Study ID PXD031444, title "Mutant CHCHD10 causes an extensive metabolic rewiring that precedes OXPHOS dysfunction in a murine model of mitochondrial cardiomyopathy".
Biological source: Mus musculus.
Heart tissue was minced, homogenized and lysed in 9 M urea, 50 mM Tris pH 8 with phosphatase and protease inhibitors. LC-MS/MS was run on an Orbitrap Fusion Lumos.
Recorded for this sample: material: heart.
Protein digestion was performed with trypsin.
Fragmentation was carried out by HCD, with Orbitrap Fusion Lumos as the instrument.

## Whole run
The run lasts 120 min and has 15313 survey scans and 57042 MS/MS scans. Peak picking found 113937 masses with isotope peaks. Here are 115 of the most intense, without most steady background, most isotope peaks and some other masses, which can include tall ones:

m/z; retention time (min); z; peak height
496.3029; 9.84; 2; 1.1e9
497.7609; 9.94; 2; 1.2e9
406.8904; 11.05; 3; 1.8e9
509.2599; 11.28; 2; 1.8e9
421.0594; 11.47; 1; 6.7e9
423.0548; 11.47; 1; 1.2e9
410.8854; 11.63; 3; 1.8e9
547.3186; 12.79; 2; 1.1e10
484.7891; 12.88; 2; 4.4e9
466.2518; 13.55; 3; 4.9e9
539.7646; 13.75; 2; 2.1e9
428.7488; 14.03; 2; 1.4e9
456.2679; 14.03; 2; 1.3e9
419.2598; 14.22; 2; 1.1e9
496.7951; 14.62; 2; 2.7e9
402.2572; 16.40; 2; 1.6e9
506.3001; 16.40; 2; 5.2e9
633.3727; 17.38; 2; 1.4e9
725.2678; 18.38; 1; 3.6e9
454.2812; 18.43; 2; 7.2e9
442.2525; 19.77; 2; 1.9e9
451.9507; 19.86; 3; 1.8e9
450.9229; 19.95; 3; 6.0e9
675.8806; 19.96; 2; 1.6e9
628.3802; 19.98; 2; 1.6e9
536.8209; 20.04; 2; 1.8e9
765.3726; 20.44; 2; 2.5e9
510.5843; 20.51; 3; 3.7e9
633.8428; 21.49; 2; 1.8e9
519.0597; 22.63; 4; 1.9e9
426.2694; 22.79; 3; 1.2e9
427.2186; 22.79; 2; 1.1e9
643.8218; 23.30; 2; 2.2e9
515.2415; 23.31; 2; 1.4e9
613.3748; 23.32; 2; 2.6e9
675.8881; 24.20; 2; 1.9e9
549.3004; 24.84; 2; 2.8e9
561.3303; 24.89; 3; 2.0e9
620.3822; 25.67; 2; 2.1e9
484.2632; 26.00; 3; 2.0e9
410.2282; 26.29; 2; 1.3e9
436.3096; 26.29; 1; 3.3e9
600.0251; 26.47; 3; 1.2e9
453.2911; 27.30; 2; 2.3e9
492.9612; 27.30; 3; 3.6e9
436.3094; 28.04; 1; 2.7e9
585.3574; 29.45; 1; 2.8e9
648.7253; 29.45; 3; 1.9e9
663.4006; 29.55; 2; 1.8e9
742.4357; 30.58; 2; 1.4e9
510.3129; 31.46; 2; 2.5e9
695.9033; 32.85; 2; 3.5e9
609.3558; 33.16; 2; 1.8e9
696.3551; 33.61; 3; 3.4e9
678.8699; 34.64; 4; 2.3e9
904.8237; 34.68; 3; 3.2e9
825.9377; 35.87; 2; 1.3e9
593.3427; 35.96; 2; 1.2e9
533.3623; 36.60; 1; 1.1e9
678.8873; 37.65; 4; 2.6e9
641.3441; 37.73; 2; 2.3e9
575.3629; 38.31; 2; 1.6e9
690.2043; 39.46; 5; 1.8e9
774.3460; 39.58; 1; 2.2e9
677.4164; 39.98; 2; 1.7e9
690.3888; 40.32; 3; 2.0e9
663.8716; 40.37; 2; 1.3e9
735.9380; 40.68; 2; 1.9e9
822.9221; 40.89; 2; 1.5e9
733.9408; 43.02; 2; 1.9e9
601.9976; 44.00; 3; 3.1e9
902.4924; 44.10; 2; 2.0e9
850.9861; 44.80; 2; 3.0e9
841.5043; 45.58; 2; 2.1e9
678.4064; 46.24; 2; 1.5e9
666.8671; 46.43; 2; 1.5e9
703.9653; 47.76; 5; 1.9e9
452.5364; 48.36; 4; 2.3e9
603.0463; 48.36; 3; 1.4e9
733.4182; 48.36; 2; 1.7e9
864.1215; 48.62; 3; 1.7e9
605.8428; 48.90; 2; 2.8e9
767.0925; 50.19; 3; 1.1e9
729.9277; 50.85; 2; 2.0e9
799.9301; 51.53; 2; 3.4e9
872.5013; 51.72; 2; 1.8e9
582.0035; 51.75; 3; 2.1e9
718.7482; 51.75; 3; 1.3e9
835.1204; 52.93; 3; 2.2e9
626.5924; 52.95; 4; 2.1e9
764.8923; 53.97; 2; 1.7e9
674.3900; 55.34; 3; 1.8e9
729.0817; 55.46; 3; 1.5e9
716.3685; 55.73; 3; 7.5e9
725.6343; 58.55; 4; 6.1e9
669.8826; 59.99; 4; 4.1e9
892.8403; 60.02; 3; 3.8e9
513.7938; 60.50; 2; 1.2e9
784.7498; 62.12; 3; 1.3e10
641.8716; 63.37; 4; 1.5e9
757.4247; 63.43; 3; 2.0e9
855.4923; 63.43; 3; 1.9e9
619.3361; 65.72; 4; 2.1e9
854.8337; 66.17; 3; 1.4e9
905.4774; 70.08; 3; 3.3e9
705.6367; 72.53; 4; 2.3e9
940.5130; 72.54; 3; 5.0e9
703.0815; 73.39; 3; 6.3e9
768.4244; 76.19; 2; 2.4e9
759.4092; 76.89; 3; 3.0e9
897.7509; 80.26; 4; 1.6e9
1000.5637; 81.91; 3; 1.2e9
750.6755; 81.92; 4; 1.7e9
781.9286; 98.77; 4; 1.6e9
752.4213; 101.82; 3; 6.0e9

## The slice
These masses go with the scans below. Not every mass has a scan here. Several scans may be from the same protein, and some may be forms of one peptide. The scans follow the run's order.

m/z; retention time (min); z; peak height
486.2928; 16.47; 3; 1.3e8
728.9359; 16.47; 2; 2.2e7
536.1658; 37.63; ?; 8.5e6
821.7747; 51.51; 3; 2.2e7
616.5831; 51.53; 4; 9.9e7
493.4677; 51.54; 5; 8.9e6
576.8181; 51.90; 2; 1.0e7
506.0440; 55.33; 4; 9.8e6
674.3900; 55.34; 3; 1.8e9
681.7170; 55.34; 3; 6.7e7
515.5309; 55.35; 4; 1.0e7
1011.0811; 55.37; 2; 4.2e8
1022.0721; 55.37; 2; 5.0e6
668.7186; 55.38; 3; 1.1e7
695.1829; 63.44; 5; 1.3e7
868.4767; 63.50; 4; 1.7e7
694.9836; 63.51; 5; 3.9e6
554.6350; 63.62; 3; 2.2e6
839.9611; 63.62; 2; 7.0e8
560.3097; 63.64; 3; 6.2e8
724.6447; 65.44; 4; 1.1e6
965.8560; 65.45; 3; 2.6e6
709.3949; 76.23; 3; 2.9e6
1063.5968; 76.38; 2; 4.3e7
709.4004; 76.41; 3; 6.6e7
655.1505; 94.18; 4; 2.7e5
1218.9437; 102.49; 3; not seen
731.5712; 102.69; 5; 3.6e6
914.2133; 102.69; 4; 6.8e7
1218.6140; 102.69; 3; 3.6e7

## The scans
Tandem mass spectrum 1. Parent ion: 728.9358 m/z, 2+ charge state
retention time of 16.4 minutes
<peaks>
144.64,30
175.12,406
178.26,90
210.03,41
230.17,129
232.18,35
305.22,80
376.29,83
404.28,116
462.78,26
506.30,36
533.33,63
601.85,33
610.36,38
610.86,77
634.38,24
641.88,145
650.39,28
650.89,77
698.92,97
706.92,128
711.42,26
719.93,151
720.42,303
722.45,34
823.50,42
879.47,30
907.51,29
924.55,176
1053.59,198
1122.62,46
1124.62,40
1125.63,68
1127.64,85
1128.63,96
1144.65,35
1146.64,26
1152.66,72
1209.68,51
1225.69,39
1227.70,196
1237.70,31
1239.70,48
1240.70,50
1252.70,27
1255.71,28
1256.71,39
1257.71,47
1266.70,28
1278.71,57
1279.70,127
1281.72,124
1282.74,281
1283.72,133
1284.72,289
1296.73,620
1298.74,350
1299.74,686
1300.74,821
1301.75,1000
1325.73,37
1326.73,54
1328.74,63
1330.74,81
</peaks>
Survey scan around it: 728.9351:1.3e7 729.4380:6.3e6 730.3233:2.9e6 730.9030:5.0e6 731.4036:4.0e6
Peptide: (+304.21)-VETTK(+304.21)DR 0.99
Fragment ions: 175.12 (y1), 722.45 (y3), 823.50 (y4), 924.55 (y5), 462.78 (y5++), 1053.59 (y6), 404.28 (b1), 533.33 (b2), 634.38 (b3), 641.88 (b6++), 907.51 (y5-NH3), 376.29 (a1), 719.93 (precursor-H2O++), 720.42 (precursor-NH3++), 305.22 (intact tag)

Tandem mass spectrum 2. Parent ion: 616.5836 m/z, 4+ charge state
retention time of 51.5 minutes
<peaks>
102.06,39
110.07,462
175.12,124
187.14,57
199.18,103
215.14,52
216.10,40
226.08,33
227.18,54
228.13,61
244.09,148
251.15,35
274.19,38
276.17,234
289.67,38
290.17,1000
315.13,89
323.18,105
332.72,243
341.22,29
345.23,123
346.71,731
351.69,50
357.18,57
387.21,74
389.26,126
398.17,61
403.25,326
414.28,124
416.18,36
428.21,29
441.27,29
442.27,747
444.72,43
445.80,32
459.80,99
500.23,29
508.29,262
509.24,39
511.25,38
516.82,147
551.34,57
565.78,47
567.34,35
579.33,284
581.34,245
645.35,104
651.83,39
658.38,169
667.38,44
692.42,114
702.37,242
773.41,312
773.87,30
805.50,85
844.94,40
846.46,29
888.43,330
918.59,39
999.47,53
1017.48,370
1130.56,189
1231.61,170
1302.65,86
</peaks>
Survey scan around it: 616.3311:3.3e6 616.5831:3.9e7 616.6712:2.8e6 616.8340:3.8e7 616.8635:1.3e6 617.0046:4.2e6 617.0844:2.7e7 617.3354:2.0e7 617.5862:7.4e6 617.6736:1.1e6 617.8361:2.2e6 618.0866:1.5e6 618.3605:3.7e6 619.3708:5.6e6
Peptide: (+304.21)-HHLIINEATLEDAGHYAVR 0.99
Fragment ions: 175.12 (y1), 274.19 (y2), 345.23 (y3), 508.29 (y4), 645.35 (y5), 323.18 (y5++), 702.37 (y6), 351.69 (y6++), 773.41 (y7), 387.21 (y7++), 888.43 (y8), 444.72 (y8++), 1017.48 (y9), 509.24 (y9++), 1130.56 (y10), 565.78 (y10++), 1231.61 (y11), 1302.65 (y12), 651.83 (y12++), 442.27 (b1), 579.33 (b2), 290.17 (b2++), 692.42 (b3), 346.71 (b3++), 805.50 (b4), 403.25 (b4++), 918.59 (b5), 459.80 (b5++), 516.82 (b6++), 581.34 (b7++), 667.38 (b9++), 999.47 (y9-H2O), 500.23 (y9-H2O++), 658.38 (b9-H2O++), 414.28 (a1), 551.34 (a2), 187.14 (internal TL-CO), 199.18 (internal LI-CO), 215.14 (internal TL), 216.10 (internal NE-CO), 226.08 (internal NE-H2O), 227.18 (internal LI), 228.13 (internal IN), 244.09 (internal NE), 251.15 (internal HL), 315.13 (internal NEA), 341.22 (internal IIN), 357.18 (internal INE), 416.18 (internal NEAT), 428.21 (internal INEA), 102.06 (imm E), 110.07 (imm H)

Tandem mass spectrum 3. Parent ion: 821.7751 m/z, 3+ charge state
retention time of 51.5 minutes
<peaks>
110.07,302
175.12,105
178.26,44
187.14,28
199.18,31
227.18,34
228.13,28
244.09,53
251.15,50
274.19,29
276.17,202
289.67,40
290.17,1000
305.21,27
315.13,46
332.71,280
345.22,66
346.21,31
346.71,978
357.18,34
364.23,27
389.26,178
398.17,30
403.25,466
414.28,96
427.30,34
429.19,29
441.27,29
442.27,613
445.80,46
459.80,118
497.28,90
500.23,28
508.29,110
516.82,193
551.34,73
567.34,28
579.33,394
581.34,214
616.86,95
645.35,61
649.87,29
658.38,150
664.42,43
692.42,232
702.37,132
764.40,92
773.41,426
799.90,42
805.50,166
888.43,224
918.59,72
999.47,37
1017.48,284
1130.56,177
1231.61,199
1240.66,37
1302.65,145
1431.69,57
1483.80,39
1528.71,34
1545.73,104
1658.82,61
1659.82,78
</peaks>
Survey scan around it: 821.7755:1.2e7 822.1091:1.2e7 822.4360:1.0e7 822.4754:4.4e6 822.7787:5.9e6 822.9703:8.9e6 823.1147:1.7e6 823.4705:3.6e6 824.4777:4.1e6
Same neutral mass as scan 2, at another charge and at about the same time. The peaks in common include scan 2's y5, y6, y7, y8, y9, y10, y11 and y12.
Peptide: (+304.21)-HHLIINEATLEDAGHYAVR 0.99
Fragment ions: 175.12 (y1), 274.19 (y2), 345.22 (y3), 508.29 (y4), 645.35 (y5), 702.37 (y6), 773.41 (y7), 888.43 (y8), 1017.48 (y9), 1130.56 (y10), 1231.61 (y11), 1302.65 (y12), 1431.69 (y13), 1545.73 (y14), 1658.82 (y15), 442.27 (b1), 579.33 (b2), 290.17 (b2++), 692.42 (b3), 346.71 (b3++), 805.50 (b4), 403.25 (b4++), 918.59 (b5), 459.80 (b5++), 516.82 (b6++), 581.34 (b7++), 616.86 (b8++), 999.47 (y9-H2O), 1528.71 (y14-NH3), 658.38 (b9-H2O++), 414.28 (a1), 551.34 (a2), 664.42 (a3), 199.18 (internal LI-CO), 227.18 (internal LI), 228.13 (internal IN), 244.09 (internal NE), 251.15 (internal HL), 315.13 (internal NEA), 357.18 (internal INE), 364.23 (internal HLI), 429.19 (internal AGHY), 110.07 (imm H), 305.21 (intact tag), 1659.82 (y15 13C)

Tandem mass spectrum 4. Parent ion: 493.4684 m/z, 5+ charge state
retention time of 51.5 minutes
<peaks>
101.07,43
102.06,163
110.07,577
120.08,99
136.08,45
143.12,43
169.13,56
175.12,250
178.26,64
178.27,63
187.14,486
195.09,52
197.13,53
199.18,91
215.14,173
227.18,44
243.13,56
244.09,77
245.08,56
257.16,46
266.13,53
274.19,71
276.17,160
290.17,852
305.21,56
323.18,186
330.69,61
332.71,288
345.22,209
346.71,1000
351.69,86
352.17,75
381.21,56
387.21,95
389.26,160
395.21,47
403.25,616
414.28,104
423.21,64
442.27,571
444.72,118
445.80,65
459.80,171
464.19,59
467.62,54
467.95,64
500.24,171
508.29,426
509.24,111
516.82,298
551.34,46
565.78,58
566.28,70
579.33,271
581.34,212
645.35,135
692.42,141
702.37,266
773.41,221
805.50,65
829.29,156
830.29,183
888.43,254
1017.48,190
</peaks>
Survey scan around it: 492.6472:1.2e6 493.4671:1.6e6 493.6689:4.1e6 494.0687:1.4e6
Same neutral mass as scan 2, at another charge and at about the same time. The peaks in common include scan 2's y6++, y7, y7++, y8, y8++, y9, y9++ and y10++.
Peptide: (+304.21)-HHLIINEATLEDAGHYAVR 0.99
Fragment ions: 175.12 (y1), 274.19 (y2), 345.22 (y3), 508.29 (y4), 645.35 (y5), 323.18 (y5++), 702.37 (y6), 351.69 (y6++), 773.41 (y7), 387.21 (y7++), 888.43 (y8), 444.72 (y8++), 1017.48 (y9), 509.24 (y9++), 565.78 (y10++), 442.27 (b1), 579.33 (b2), 290.17 (b2++), 692.42 (b3), 346.71 (b3++), 805.50 (b4), 403.25 (b4++), 459.80 (b5++), 516.82 (b6++), 581.34 (b7++), 257.16 (y2-NH3), 500.24 (y9-H2O++), 414.28 (a1), 551.34 (a2), 187.14 (internal TL-CO), 195.09 (internal GH), 197.13 (internal TL-H2O), 199.18 (internal LI-CO), 215.14 (internal TL), 227.18 (internal LI), 243.13 (internal LE), 244.09 (internal NE), 245.08 (internal ED), 266.13 (internal AGH), 102.06 (imm E), 110.07 (imm H), 136.08 (imm Y), 305.21 (intact tag), 566.28 (y10++ 13C)

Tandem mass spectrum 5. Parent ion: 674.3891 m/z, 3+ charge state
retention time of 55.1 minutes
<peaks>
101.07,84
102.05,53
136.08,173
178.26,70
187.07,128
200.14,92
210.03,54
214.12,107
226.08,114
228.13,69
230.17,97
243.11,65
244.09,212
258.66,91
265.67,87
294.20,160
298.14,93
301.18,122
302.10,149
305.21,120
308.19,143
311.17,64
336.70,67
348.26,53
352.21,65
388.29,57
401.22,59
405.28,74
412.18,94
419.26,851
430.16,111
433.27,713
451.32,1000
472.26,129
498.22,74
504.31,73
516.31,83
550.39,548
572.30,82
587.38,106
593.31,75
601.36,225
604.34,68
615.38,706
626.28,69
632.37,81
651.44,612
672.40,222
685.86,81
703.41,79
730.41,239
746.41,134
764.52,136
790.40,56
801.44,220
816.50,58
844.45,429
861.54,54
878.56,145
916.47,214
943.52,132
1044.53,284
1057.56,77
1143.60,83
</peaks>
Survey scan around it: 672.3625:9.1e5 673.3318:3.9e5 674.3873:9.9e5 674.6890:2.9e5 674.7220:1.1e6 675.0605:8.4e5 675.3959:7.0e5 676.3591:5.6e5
Peptide: (+304.21)-NPVGEDQVNLTVK(+304.21) 0.99
Fragment ions: 451.32 (y1), 550.39 (y2), 651.44 (y3), 764.52 (y4), 878.56 (y5), 419.26 (b1), 516.31 (b2), 615.38 (b3), 672.40 (b4), 801.44 (b5), 916.47 (b6), 1044.53 (b7), 1143.60 (b8), 861.54 (y5-NH3), 587.38 (a3), 187.07 (internal GE), 200.14 (internal QV-CO), 214.12 (internal VN), 228.13 (internal QV), 244.09 (internal DQ), 302.10 (internal GED), 430.16 (internal GEDQ), 498.22 (internal PVGED), 626.28 (internal PVGEDQ), 101.07 (imm Q), 102.05 (imm E), 305.21 (intact tag)

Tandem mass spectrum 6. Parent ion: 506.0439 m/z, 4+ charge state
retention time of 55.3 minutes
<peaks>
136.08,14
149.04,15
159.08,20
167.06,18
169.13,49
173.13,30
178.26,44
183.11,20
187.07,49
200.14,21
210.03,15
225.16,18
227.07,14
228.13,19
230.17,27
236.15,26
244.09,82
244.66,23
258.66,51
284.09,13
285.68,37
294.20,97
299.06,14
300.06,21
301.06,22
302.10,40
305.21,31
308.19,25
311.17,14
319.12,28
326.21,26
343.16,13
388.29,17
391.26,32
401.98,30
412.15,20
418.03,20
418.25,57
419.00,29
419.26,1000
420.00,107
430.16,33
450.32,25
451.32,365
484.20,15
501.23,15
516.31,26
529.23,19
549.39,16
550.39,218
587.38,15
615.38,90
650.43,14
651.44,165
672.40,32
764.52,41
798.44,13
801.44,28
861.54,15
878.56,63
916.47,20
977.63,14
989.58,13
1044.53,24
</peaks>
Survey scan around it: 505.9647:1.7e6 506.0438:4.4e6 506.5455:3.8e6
The same neutral mass as scan 5, in a different charge state and at about the same time. Recurring here: that scan's b5, b6, b7, y1, y2, y3, y4 and y5.
Peptide: (+304.21)-NPVGEDQVNLTVK(+304.21) 0.99
Fragment ions: 451.32 (y1), 550.39 (y2), 651.44 (y3), 764.52 (y4), 878.56 (y5), 977.63 (y6), 419.26 (b1), 516.31 (b2), 615.38 (b3), 672.40 (b4), 801.44 (b5), 916.47 (b6), 1044.53 (b7), 861.54 (y5-NH3), 391.26 (a1), 587.38 (a3), 159.08 (internal GE-CO), 187.07 (internal GE), 200.14 (internal QV-CO), 228.13 (internal QV), 244.09 (internal DQ), 284.09 (internal GED-H2O), 302.10 (internal GED), 343.16 (internal DQV), 430.16 (internal GEDQ), 305.21 (intact tag)

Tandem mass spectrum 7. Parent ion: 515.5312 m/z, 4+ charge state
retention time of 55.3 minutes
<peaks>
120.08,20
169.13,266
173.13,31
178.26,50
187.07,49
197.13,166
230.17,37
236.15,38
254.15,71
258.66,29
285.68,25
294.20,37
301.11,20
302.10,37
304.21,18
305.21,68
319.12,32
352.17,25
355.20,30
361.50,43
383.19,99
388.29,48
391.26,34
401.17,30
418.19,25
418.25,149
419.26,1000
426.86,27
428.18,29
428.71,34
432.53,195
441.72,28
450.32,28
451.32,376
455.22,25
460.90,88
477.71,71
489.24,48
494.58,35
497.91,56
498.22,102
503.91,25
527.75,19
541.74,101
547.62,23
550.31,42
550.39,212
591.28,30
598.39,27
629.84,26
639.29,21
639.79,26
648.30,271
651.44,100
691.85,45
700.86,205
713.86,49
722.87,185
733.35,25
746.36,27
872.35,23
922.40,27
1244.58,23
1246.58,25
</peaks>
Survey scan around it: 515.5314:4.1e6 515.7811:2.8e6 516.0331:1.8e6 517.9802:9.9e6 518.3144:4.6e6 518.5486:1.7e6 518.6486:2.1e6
Against scan 6, this peptide measures about 37.95 Da heavier. The peaks in common include that scan's b1, y1, y2 and y3.
Peptide: (+304.21)-NPVGEDQVNLTVK(+304.21) with a calcium ion in place of two protons (+37.947 Da); the site is not settled 0.90
Fragment ions: 451.32 (y1), 550.39 (y2), 651.44 (y3), 629.84 (y8++), 722.87 (y10++), 419.26 (b1), 713.86 (y10-H2O++), 391.26 (a1), 254.15 (internal PVG), 383.19 (internal PVGE), 305.21 (intact tag)

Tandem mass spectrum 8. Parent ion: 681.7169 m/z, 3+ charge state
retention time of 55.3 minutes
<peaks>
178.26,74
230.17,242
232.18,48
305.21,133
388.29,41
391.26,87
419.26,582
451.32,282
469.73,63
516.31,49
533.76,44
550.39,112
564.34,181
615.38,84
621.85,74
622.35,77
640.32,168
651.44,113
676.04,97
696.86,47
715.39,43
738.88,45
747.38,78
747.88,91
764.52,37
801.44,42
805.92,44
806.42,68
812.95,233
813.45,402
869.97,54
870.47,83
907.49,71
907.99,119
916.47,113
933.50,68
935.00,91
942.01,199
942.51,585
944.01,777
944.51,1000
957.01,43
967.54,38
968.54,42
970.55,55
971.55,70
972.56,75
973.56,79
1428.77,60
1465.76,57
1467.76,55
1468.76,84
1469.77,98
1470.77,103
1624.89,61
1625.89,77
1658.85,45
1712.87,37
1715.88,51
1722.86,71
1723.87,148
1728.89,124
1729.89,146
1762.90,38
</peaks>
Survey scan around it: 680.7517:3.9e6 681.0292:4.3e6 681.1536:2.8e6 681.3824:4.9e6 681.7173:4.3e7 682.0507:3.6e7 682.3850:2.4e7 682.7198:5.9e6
Peptide: none found

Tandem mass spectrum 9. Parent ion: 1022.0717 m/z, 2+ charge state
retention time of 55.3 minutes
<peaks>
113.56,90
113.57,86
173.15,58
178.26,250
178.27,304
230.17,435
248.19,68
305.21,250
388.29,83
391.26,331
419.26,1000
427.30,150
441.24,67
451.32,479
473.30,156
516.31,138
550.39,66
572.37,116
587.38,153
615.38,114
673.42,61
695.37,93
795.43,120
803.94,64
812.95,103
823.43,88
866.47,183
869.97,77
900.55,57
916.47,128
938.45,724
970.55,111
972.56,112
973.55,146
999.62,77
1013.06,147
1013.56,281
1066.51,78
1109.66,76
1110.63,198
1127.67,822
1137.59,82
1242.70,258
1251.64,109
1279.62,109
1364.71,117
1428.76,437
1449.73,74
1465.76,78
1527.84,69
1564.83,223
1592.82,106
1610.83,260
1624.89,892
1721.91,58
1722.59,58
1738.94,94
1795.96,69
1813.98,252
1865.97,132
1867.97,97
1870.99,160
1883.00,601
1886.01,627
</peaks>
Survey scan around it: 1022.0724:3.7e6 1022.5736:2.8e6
Peptide: unknown

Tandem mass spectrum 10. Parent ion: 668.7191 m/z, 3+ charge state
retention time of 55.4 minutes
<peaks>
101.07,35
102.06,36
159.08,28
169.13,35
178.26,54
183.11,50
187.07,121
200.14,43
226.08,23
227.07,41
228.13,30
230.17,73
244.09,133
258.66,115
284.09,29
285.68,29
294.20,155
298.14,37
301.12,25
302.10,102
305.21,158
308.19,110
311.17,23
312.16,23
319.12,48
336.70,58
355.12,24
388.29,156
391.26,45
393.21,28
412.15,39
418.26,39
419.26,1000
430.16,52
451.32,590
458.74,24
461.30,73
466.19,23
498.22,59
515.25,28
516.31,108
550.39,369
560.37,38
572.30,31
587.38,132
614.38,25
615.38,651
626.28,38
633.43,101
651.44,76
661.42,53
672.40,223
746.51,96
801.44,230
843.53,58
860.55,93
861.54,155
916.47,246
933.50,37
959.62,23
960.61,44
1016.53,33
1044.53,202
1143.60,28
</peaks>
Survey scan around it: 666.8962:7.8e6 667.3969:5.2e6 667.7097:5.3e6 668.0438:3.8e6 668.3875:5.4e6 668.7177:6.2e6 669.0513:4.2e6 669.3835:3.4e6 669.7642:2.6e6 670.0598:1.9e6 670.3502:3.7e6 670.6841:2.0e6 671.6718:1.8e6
Peptide: (+304.21)-NPVGEDQVN(-17.03)LTVK(+304.21) 0.40; alternatively something unlisted 0.60
Fragment ions: 451.32 (y1), 550.39 (y2), 651.44 (y3), 861.54 (y5), 960.61 (y6), 419.26 (b1), 516.31 (b2), 615.38 (b3), 672.40 (b4), 801.44 (b5), 916.47 (b6), 1044.53 (b7), 1143.60 (b8), 633.43 (y3-H2O), 746.51 (y4-H2O), 843.53 (y5-H2O), 391.26 (a1), 587.38 (a3), 1016.53 (a7), 159.08 (internal GE-CO), 187.07 (internal GE), 200.14 (internal QV-CO), 228.13 (internal QV), 244.09 (internal DQ), 284.09 (internal GED-H2O), 302.10 (internal GED), 312.16 (internal N(-17.03)LT), 430.16 (internal GEDQ), 498.22 (internal PVGED), 626.28 (internal PVGEDQ), 101.07 (imm Q), 102.06 (imm E), 305.21 (intact tag)

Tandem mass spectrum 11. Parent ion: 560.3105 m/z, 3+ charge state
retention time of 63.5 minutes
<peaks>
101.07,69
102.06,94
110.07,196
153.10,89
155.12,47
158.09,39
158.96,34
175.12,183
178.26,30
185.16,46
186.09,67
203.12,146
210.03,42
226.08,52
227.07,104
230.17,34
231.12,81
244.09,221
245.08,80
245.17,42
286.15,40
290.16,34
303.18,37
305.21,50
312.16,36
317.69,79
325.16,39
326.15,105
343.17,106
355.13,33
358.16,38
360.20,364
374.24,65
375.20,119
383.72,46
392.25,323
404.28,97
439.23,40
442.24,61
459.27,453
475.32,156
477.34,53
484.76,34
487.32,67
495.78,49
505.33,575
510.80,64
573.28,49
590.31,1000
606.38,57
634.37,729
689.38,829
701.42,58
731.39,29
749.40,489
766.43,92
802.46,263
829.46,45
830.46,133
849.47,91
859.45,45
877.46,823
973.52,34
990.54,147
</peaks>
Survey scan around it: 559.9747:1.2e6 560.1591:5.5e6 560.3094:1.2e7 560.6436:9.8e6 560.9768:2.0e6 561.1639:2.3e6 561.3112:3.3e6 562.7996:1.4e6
Peptide: (+304.21)-SLEDQLVMVGQR 0.99
Fragment ions: 175.12 (y1), 303.18 (y2), 360.20 (y3), 459.27 (y4), 590.31 (y5), 689.38 (y6), 802.46 (y7), 392.25 (b1), 505.33 (b2), 634.37 (b3), 749.40 (b4), 877.46 (b5), 990.54 (b6), 158.09 (y1-NH3), 286.15 (y2-NH3), 343.17 (y3-NH3), 442.24 (y4-NH3), 573.28 (y5-NH3), 487.32 (b2-H2O), 731.39 (b4-H2O), 859.45 (b5-H2O), 973.52 (b6-NH3), 477.34 (a2), 606.38 (a3), 849.47 (a5), 186.09 (internal GQ), 203.12 (internal VM-CO), 227.07 (internal ED-H2O), 231.12 (internal VM), 244.09 (internal DQ), 245.08 (internal ED), 358.16 (internal LED), 101.07 (imm Q), 102.06 (imm E), 305.21 (intact tag)

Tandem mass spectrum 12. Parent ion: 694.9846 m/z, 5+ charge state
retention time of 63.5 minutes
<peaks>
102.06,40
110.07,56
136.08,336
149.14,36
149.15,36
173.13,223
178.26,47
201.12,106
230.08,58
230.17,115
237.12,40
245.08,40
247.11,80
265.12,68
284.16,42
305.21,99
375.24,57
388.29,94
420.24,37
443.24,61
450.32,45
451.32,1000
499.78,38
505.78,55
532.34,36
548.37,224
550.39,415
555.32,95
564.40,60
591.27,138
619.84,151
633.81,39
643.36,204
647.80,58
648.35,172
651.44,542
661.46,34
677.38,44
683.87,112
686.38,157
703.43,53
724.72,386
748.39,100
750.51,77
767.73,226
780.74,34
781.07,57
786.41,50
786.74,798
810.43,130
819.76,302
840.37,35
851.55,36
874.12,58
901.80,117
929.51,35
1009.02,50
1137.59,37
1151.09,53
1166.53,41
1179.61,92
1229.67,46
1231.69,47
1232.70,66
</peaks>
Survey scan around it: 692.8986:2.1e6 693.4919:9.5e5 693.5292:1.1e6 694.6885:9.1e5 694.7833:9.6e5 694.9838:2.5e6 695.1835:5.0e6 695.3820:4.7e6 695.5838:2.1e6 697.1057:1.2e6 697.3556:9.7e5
Peptide: (+304.21)-DRSVFTVEGAEK(+304.21)EDEGVYTVTVK(+304.21) 0.99
Fragment ions: 451.32 (y1), 550.39 (y2), 651.44 (y3), 750.51 (y4), 851.55 (y5), 420.24 (b1), 505.78 (b6++), 555.32 (b7++), 619.84 (b8++), 648.35 (b9++), 683.87 (b10++), 748.39 (b11++), 643.36 (b12+++), 686.38 (b13+++), 724.72 (b14+++), 1151.09 (b15++), 767.73 (b15+++), 1179.61 (b16++), 786.74 (b16+++), 819.76 (b17+++), 874.12 (b18+++), 173.13 (internal TV-CO), 201.12 (internal TV), 237.12 (internal YT-CO), 245.08 (internal ED), 247.11 (internal YT-H2O), 265.12 (internal YT), 677.38 (internal K(+304.21)ED), 102.06 (imm E), 136.08 (imm Y), 305.21 (intact tag)

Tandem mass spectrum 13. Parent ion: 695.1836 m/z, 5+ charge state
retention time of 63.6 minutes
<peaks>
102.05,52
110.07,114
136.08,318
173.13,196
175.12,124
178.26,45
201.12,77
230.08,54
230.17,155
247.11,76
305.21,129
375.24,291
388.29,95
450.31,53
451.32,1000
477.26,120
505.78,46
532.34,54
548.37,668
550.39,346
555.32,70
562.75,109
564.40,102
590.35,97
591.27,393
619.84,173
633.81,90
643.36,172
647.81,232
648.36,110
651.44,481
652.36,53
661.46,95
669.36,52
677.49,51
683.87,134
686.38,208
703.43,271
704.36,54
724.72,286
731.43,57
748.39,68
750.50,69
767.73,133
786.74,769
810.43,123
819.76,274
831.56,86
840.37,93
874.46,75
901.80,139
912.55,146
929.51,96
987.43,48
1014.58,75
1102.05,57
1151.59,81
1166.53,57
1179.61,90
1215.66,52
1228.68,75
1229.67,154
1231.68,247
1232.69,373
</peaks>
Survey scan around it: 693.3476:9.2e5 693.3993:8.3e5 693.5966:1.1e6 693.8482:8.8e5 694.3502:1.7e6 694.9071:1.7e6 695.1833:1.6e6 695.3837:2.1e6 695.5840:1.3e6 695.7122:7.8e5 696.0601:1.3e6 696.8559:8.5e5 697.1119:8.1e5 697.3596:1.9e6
Peptide: (+304.21)-DRSVFTVEGAEK(+304.21)EDEGVYTVTVK(+304.21) selected as M+1 0.99
Fragment ions: 451.32 (y1), 550.39 (y2), 651.44 (y3), 750.50 (y4), 505.78 (b6++), 555.32 (b7++), 619.84 (b8++), 683.87 (b10++), 748.39 (b11++), 643.36 (b12+++), 686.38 (b13+++), 724.72 (b14+++), 767.73 (b15+++), 1179.61 (b16++), 786.74 (b16+++), 819.76 (b17+++), 173.13 (internal TV-CO), 201.12 (internal TV), 102.05 (imm E), 136.08 (imm Y), 305.21 (intact tag)

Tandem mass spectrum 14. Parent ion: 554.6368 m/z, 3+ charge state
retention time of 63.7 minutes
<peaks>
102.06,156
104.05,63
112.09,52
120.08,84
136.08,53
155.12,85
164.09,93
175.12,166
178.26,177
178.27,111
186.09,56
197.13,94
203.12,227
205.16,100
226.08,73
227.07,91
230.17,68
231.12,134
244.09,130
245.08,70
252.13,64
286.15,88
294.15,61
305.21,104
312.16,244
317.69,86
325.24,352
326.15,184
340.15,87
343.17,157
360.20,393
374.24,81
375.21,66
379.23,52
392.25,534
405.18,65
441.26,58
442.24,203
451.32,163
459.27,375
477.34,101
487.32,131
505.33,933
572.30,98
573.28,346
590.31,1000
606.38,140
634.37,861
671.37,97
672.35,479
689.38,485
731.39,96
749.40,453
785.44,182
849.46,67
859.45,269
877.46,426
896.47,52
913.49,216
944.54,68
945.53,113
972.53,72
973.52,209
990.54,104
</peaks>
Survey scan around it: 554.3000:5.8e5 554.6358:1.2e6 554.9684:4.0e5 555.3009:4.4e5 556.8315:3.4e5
Peptide: unknown

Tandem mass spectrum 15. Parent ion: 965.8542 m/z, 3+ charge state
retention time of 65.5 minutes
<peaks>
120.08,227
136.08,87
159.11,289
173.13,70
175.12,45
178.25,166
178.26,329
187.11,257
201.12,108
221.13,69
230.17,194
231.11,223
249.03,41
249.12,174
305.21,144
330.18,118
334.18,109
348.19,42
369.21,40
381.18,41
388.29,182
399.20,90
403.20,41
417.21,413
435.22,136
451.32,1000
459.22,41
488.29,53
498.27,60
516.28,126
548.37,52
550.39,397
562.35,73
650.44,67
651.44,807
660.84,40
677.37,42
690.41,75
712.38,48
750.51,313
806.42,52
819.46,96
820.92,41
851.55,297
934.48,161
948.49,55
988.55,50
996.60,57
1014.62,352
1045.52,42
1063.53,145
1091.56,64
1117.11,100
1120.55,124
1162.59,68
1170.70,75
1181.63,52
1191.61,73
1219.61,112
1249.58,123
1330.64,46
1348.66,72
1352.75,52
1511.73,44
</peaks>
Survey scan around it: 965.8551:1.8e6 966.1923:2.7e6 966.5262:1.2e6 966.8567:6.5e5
Compared with scan 12, the neutral mass is about 575.35 Da lighter. Shared peaks include that scan's y1, y2, y3, y4 and y5.
Peptide: SVFTVEGAEK(+304.21)EDEGVYTVTVK(+304.21) 0.99
Fragment ions: 451.32 (y1), 550.39 (y2), 651.44 (y3), 750.51 (y4), 851.55 (y5), 1014.62 (y6), 1170.70 (y8), 1117.11 (y15++), 1181.63 (y16++), 187.11 (b2), 334.18 (b3), 435.22 (b4), 1352.75 (b10), 996.60 (y6-H2O), 417.21 (b4-H2O), 516.28 (b5-H2O), 159.11 (a2), 173.13 (internal TV-CO), 201.12 (internal TV), 221.13 (internal FT-CO), 231.11 (internal FT-H2O), 249.12 (internal FT), 330.18 (internal VFT-H2O), 348.19 (internal VFT), 562.35 (internal EK(+304.21)), 690.41 (internal GAEK(+304.21)), 806.42 (internal EK(+304.21)ED), 120.08 (imm F), 136.08 (imm Y), 305.21 (intact tag)

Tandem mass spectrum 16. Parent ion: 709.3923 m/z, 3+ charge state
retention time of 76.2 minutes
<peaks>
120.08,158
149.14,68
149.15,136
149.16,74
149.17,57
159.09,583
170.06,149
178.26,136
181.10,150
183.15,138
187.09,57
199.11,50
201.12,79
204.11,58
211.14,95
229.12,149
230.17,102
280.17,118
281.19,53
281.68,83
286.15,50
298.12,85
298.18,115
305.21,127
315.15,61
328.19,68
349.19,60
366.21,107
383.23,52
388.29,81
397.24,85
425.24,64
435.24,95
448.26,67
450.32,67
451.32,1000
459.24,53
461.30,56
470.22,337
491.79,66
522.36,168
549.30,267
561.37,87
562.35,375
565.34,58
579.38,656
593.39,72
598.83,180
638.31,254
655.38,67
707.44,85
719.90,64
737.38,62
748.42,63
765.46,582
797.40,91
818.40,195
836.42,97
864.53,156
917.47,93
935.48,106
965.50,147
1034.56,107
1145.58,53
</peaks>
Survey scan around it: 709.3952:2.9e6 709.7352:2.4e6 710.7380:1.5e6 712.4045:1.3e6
Peptide: LDVPISGDPAPTVVWQK(+304.21) 0.90
Fragment ions: 451.32 (y1), 579.38 (y2), 765.46 (y3), 383.23 (y3++), 864.53 (y4), 229.12 (b2), 328.19 (b3), 425.24 (b4), 797.40 (b8), 965.50 (b10), 561.37 (y2-H2O), 562.35 (y2-NH3), 281.68 (y2-NH3++), 1145.58 (b12-H2O), 201.12 (a2), 397.24 (a4), 181.10 (internal PT-H2O), 183.15 (internal PI-CO), 199.11 (internal PT), 211.14 (internal PI), 280.17 (internal PIS-H2O), 286.15 (internal VW), 298.18 (internal PIS), 315.15 (internal WQ), 470.22 (internal PISGD), 565.34 (internal PAPTVV), 159.09 (imm W), 305.21 (intact tag)

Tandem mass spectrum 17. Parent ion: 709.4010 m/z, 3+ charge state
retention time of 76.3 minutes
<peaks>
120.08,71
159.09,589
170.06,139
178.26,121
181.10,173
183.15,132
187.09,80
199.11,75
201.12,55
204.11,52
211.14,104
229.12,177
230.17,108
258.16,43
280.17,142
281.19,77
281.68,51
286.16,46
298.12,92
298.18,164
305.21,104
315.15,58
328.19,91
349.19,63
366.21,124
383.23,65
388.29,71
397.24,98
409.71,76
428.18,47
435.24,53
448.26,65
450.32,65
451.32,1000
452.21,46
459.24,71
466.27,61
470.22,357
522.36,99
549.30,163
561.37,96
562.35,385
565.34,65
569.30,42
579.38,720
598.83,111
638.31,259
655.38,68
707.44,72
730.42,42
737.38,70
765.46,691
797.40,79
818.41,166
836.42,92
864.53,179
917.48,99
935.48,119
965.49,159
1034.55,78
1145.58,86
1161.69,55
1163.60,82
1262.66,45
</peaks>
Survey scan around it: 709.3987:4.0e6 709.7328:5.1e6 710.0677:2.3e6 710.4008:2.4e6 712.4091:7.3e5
The same precursor as scan 16 and at about the same time. Recurring here: that scan's b3, b8, b10, y1, y2, y3, y3++ and y4.
Peptide: LDVPISGDPAPTVVWQK(+304.21) 0.99
Fragment ions: 451.32 (y1), 579.38 (y2), 765.46 (y3), 383.23 (y3++), 864.53 (y4), 1161.69 (y7), 229.12 (b2), 328.19 (b3), 797.40 (b8), 965.49 (b10), 1163.60 (b12), 1262.66 (b13), 561.37 (y2-H2O), 562.35 (y2-NH3), 281.68 (y2-NH3++), 1145.58 (b12-H2O), 201.12 (a2), 181.10 (internal PT-H2O), 183.15 (internal PI-CO), 199.11 (internal PT), 211.14 (internal PI), 258.16 (internal VW-CO), 280.17 (internal PIS-H2O), 286.16 (internal VW), 298.18 (internal PIS), 315.15 (internal WQ), 397.24 (internal VPIS), 466.27 (internal PAPTV), 470.22 (internal PISGD), 565.34 (internal PAPTVV), 159.09 (imm W), 305.21 (intact tag)

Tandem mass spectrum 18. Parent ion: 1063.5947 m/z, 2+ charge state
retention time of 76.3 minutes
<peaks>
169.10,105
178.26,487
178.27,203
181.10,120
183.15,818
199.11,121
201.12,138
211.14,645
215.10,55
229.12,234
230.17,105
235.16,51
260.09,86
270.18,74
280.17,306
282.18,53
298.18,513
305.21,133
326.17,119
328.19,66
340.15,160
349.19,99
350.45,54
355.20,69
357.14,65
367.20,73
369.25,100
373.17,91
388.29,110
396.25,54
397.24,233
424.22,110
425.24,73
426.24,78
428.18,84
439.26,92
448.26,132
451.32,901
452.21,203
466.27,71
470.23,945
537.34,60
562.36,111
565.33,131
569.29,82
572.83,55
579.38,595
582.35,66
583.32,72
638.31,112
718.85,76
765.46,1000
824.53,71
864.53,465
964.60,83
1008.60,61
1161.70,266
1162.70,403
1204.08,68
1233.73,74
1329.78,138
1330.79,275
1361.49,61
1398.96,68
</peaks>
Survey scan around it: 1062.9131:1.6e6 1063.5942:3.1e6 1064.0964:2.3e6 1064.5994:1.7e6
Same neutral mass as scan 17, at another charge and at about the same time. Recurring here: scan 17's b2, b3, y1, y2, y3, y4 and y7.
Peptide: LDVPISGDPAPTVVWQK(+304.21) 0.99
Fragment ions: 451.32 (y1), 579.38 (y2), 765.46 (y3), 864.53 (y4), 1161.70 (y7), 1329.78 (y9), 229.12 (b2), 328.19 (b3), 425.24 (b4), 562.36 (y2-NH3), 201.12 (a2), 397.24 (a4), 260.09 (internal SGD), 280.17 (internal PIS-H2O), 298.18 (internal PIS), 355.20 (internal PISG), 357.14 (internal SGDP), 367.20 (internal PAPT), 373.17 (internal ISGD), 466.27 (internal PAPTV), 470.23 (internal PISGD), 565.33 (internal PAPTVV), 583.32 (internal PTVVW), 305.21 (intact tag)

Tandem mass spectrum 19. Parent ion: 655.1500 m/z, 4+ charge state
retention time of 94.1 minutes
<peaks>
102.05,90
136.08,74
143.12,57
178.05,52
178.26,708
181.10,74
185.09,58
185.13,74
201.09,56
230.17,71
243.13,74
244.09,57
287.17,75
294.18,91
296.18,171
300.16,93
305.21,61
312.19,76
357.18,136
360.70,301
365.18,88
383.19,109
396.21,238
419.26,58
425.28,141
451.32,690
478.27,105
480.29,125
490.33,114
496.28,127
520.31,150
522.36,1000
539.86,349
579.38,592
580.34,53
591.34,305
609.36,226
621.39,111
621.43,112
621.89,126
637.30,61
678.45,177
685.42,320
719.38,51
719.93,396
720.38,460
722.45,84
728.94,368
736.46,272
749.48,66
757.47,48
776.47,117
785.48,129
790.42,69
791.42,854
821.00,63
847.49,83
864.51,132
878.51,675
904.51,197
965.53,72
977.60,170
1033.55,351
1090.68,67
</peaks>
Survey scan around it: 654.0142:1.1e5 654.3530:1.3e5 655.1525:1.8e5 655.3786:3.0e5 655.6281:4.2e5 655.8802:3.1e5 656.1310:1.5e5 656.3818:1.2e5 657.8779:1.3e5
Peptide: (+304.21)-K(+304.21)LEVYQSIADLAVGAK(+304.21) 0.99
Fragment ions: 451.32 (y1), 522.36 (y2), 579.38 (y3), 678.45 (y4), 749.48 (y5), 977.60 (y7), 490.33 (b3++), 539.86 (b4++), 621.39 (b5++), 685.42 (b6++), 728.94 (b7++), 785.48 (b8++), 821.00 (b9++), 878.51 (b10++), 480.29 (y7-H2O++), 719.93 (b7-H2O++), 776.47 (b8-H2O++), 185.13 (internal IA), 243.13 (internal LE), 300.16 (internal IAD), 102.05 (imm E), 136.08 (imm Y), 305.21 (intact tag), 621.89 (b5++ 13C)
Probably co-isolated: (+304.21)-NTAEALEPSPTLILQDVAK(+304.21), charge 4, m/z 655.38; its peaks: 520.31 (b2), 591.34 (b3), 736.46 (y4), 791.42 (b5), 864.51 (y5), 904.51 (b6), 1033.55 (b7), 1090.68 (y7)

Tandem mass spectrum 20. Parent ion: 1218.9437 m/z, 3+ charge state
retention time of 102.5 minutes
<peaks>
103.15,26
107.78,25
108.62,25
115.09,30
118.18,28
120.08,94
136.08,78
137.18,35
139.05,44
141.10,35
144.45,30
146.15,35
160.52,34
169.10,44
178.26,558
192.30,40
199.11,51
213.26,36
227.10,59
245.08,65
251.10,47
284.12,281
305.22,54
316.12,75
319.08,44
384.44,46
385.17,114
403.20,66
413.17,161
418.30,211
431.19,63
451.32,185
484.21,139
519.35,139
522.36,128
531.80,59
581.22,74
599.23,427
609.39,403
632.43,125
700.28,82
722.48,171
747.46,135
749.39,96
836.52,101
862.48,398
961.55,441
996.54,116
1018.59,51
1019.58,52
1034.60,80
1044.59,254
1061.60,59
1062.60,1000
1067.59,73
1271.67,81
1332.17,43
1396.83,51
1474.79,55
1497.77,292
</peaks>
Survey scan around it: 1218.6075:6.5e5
Peptide: (+304.21)-LTIDDVTPADEADYSFVPEGFAC(+57.02)NLSAK(+304.21) selected as M+1 0.99
Fragment ions: 451.32 (y1), 522.36 (y2), 609.39 (y3), 722.48 (y4), 836.52 (y5), 996.54 (y6), 1067.59 (y7), 1271.67 (y9), 1497.77 (y11), 749.39 (y11++), 418.30 (b1), 519.35 (b2), 632.43 (b3), 747.46 (b4), 862.48 (b5), 961.55 (b6), 1062.60 (b7), 1044.59 (b7-H2O), 1034.60 (a7), 141.10 (internal PA-CO), 169.10 (internal PA), 199.11 (internal TP), 227.10 (internal PE), 245.08 (internal DE), 251.10 (internal YS), 284.12 (internal PAD), 316.12 (internal ADE), 385.17 (internal TPAD), 413.17 (internal PADE), 431.19 (internal PEGF), 484.21 (internal PADEA), 599.23 (internal PADEAD), 120.08 (imm F), 136.08 (imm Y), 305.22 (intact tag)

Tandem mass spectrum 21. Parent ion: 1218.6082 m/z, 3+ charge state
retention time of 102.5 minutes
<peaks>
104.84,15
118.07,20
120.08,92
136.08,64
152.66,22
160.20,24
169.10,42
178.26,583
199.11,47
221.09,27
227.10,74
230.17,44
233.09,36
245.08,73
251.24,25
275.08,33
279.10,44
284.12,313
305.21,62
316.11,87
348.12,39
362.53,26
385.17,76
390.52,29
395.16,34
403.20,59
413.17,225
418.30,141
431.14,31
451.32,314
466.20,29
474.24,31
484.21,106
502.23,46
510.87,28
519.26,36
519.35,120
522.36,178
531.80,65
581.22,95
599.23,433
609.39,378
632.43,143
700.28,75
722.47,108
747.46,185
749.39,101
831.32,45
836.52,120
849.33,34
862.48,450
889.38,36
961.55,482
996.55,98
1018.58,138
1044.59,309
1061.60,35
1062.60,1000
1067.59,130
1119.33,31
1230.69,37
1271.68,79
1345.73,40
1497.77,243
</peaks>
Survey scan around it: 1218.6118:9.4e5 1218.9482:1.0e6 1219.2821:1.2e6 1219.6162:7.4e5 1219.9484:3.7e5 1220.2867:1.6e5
Peptide: (+304.21)-LTIDDVTPADEADYSFVPEGFAC(+57.02)NLSAK(+304.21) 0.99
Fragment ions: 451.32 (y1), 522.36 (y2), 609.39 (y3), 722.47 (y4), 836.52 (y5), 996.55 (y6), 1067.59 (y7), 1271.68 (y9), 1497.77 (y11), 749.39 (y11++), 418.30 (b1), 519.35 (b2), 632.43 (b3), 747.46 (b4), 862.48 (b5), 961.55 (b6), 1062.60 (b7), 1230.69 (b9), 1345.73 (b10), 1044.59 (b7-H2O), 169.10 (internal PA), 199.11 (internal TP), 227.10 (internal PE), 245.08 (internal DE), 275.08 (internal C(+57.02)N), 279.10 (internal DY), 284.12 (internal PAD), 316.11 (internal ADE), 385.17 (internal TPAD), 413.17 (internal PADE), 431.14 (internal DEAD), 484.21 (internal PADEA), 502.23 (internal PEGFA), 599.23 (internal PADEAD), 120.08 (imm F), 136.08 (imm Y), 305.21 (intact tag)

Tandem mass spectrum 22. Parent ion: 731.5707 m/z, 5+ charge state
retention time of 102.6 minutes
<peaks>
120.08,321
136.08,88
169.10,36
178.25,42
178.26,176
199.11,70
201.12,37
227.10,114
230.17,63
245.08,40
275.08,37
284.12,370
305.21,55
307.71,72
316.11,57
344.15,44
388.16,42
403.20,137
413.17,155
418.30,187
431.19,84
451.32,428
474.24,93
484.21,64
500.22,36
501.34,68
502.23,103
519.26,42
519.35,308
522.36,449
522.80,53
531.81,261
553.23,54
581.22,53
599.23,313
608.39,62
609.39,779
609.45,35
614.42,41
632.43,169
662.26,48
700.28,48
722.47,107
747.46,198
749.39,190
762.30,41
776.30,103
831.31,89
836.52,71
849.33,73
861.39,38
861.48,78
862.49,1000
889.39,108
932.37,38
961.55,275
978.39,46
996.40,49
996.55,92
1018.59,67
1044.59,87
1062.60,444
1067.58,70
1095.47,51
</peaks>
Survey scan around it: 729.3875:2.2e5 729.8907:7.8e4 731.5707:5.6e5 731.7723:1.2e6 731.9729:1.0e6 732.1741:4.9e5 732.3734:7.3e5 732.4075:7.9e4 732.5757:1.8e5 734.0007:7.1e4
The same neutral mass as scan 21, in a different charge state and at about the same time. Recurring here: scan 21's y1, y2, y3, y4, y5, y6, y7 and y11++.
Peptide: (+304.21)-LTIDDVTPADEADYSFVPEGFAC(+57.02)NLSAK(+304.21) 0.99
Fragment ions: 451.32 (y1), 522.36 (y2), 609.39 (y3), 722.47 (y4), 836.52 (y5), 996.55 (y6), 1067.58 (y7), 749.39 (y11++), 418.30 (b1), 519.35 (b2), 632.43 (b3), 747.46 (b4), 862.49 (b5), 961.55 (b6), 1062.60 (b7), 501.34 (b2-H2O), 614.42 (b3-H2O), 1044.59 (b7-H2O), 169.10 (internal PA), 199.11 (internal TP), 201.12 (internal VT), 227.10 (internal PE), 245.08 (internal DE), 275.08 (internal C(+57.02)N), 284.12 (internal PAD), 316.11 (internal ADE), 344.15 (internal IDD), 388.16 (internal C(+57.02)NL), 413.17 (internal PADE), 431.19 (internal PEGF), 484.21 (internal PADEA), 502.23 (internal PEGFA), 599.23 (internal PADEAD), 662.26 (internal PEGFAC(+57.02)), 120.08 (imm F), 136.08 (imm Y), 305.21 (intact tag)

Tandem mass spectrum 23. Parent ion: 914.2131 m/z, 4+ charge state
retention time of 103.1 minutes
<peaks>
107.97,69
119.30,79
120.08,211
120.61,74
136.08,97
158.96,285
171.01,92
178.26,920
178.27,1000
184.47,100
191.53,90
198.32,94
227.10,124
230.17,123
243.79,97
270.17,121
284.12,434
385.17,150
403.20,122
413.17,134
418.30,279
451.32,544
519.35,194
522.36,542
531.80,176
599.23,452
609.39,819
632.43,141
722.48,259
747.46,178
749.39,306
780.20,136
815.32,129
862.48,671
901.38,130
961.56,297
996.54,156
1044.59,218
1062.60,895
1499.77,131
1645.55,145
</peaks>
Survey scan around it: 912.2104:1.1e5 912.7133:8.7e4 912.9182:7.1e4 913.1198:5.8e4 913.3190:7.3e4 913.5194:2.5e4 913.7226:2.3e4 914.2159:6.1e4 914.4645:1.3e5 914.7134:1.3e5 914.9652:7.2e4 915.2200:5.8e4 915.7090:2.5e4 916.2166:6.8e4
The same neutral mass as scan 22, in a different charge state and at about the same time. Recurring here: scan 22's b6, b7, y1, y2, y3, y4, y6 and y11++.
Peptide: (+304.21)-LTIDDVTPADEADYSFVPEGFAC(+57.02)NLSAK(+304.21) 0.90
Fragment ions: 451.32 (y1), 522.36 (y2), 609.39 (y3), 722.48 (y4), 996.54 (y6), 749.39 (y11++), 418.30 (b1), 519.35 (b2), 632.43 (b3), 747.46 (b4), 862.48 (b5), 961.56 (b6), 1062.60 (b7), 1044.59 (b7-H2O), 227.10 (internal PE), 284.12 (internal PAD), 385.17 (internal TPAD), 413.17 (internal PADE), 599.23 (internal PADEAD), 120.08 (imm F), 136.08 (imm Y)

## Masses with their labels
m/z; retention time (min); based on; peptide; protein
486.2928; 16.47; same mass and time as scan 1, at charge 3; (+304.21)-VETTK(+304.21)DR; Mybpc3 (or a close relative)
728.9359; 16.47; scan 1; (+304.21)-VETTK(+304.21)DR; Mybpc3 (or a close relative)
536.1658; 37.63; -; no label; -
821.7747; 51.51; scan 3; (+304.21)-HHLIINEATLEDAGHYAVR; Mybpc3
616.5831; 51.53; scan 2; (+304.21)-HHLIINEATLEDAGHYAVR; Mybpc3
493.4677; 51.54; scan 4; (+304.21)-HHLIINEATLEDAGHYAVR; Mybpc3
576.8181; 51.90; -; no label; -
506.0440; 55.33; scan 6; (+304.21)-NPVGEDQVNLTVK(+304.21); Mybpc3
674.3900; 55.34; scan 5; (+304.21)-NPVGEDQVNLTVK(+304.21); Mybpc3
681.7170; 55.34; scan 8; no label; -
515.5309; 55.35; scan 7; (+304.21)-NPVGEDQVNLTVK(+304.21) and a calcium ion in place of two protons (+37.947 Da), position not fixed by the fragments; Mybpc3
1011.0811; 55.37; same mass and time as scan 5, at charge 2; (+304.21)-NPVGEDQVNLTVK(+304.21); Mybpc3
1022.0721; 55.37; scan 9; no label; -
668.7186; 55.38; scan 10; (+304.21)-NPVGEDQVN(-17.03)LTVK(+304.21) (only a guess); Mybpc3, if the peptide is right
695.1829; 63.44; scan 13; (+304.21)-DRSVFTVEGAEK(+304.21)EDEGVYTVTVK(+304.21) selected as M+1; Mybpc3
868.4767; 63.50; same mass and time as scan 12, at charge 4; (+304.21)-DRSVFTVEGAEK(+304.21)EDEGVYTVTVK(+304.21); Mybpc3
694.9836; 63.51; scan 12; (+304.21)-DRSVFTVEGAEK(+304.21)EDEGVYTVTVK(+304.21); Mybpc3
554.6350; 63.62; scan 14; no label; -
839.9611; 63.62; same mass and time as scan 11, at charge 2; (+304.21)-SLEDQLVMVGQR; Mybpc3
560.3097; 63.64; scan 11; (+304.21)-SLEDQLVMVGQR; Mybpc3
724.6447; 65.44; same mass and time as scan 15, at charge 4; SVFTVEGAEK(+304.21)EDEGVYTVTVK(+304.21); Mybpc3
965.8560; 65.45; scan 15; SVFTVEGAEK(+304.21)EDEGVYTVTVK(+304.21); Mybpc3
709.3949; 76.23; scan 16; LDVPISGDPAPTVVWQK(+304.21); Mybpc3
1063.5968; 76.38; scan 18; LDVPISGDPAPTVVWQK(+304.21); Mybpc3
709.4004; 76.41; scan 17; LDVPISGDPAPTVVWQK(+304.21); Mybpc3
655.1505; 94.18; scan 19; (+304.21)-K(+304.21)LEVYQSIADLAVGAK(+304.21); Mybpc3
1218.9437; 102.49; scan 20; (+304.21)-LTIDDVTPADEADYSFVPEGFAC(+57.02)NLSAK(+304.21) selected as M+1; Mybpc3
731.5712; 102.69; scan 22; (+304.21)-LTIDDVTPADEADYSFVPEGFAC(+57.02)NLSAK(+304.21); Mybpc3
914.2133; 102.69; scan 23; (+304.21)-LTIDDVTPADEADYSFVPEGFAC(+57.02)NLSAK(+304.21); Mybpc3
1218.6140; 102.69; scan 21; (+304.21)-LTIDDVTPADEADYSFVPEGFAC(+57.02)NLSAK(+304.21); Mybpc3

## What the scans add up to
- Scans 1, 2, 3, 4, 5, 6, 7, 11, 12, 13, 15, 16, 17, 18, 19, 20, 21, 22 and 23: 9 peptides of Myosin-binding protein C, cardiac-type (Mybpc3, O70468). These scans cover residues 455-466, 506-524, 540-555, 597-624, 665-681 and 723-763 of its 1270 residues. 1 of the peptides could also come from a close relative. Scan 10 may belong here too.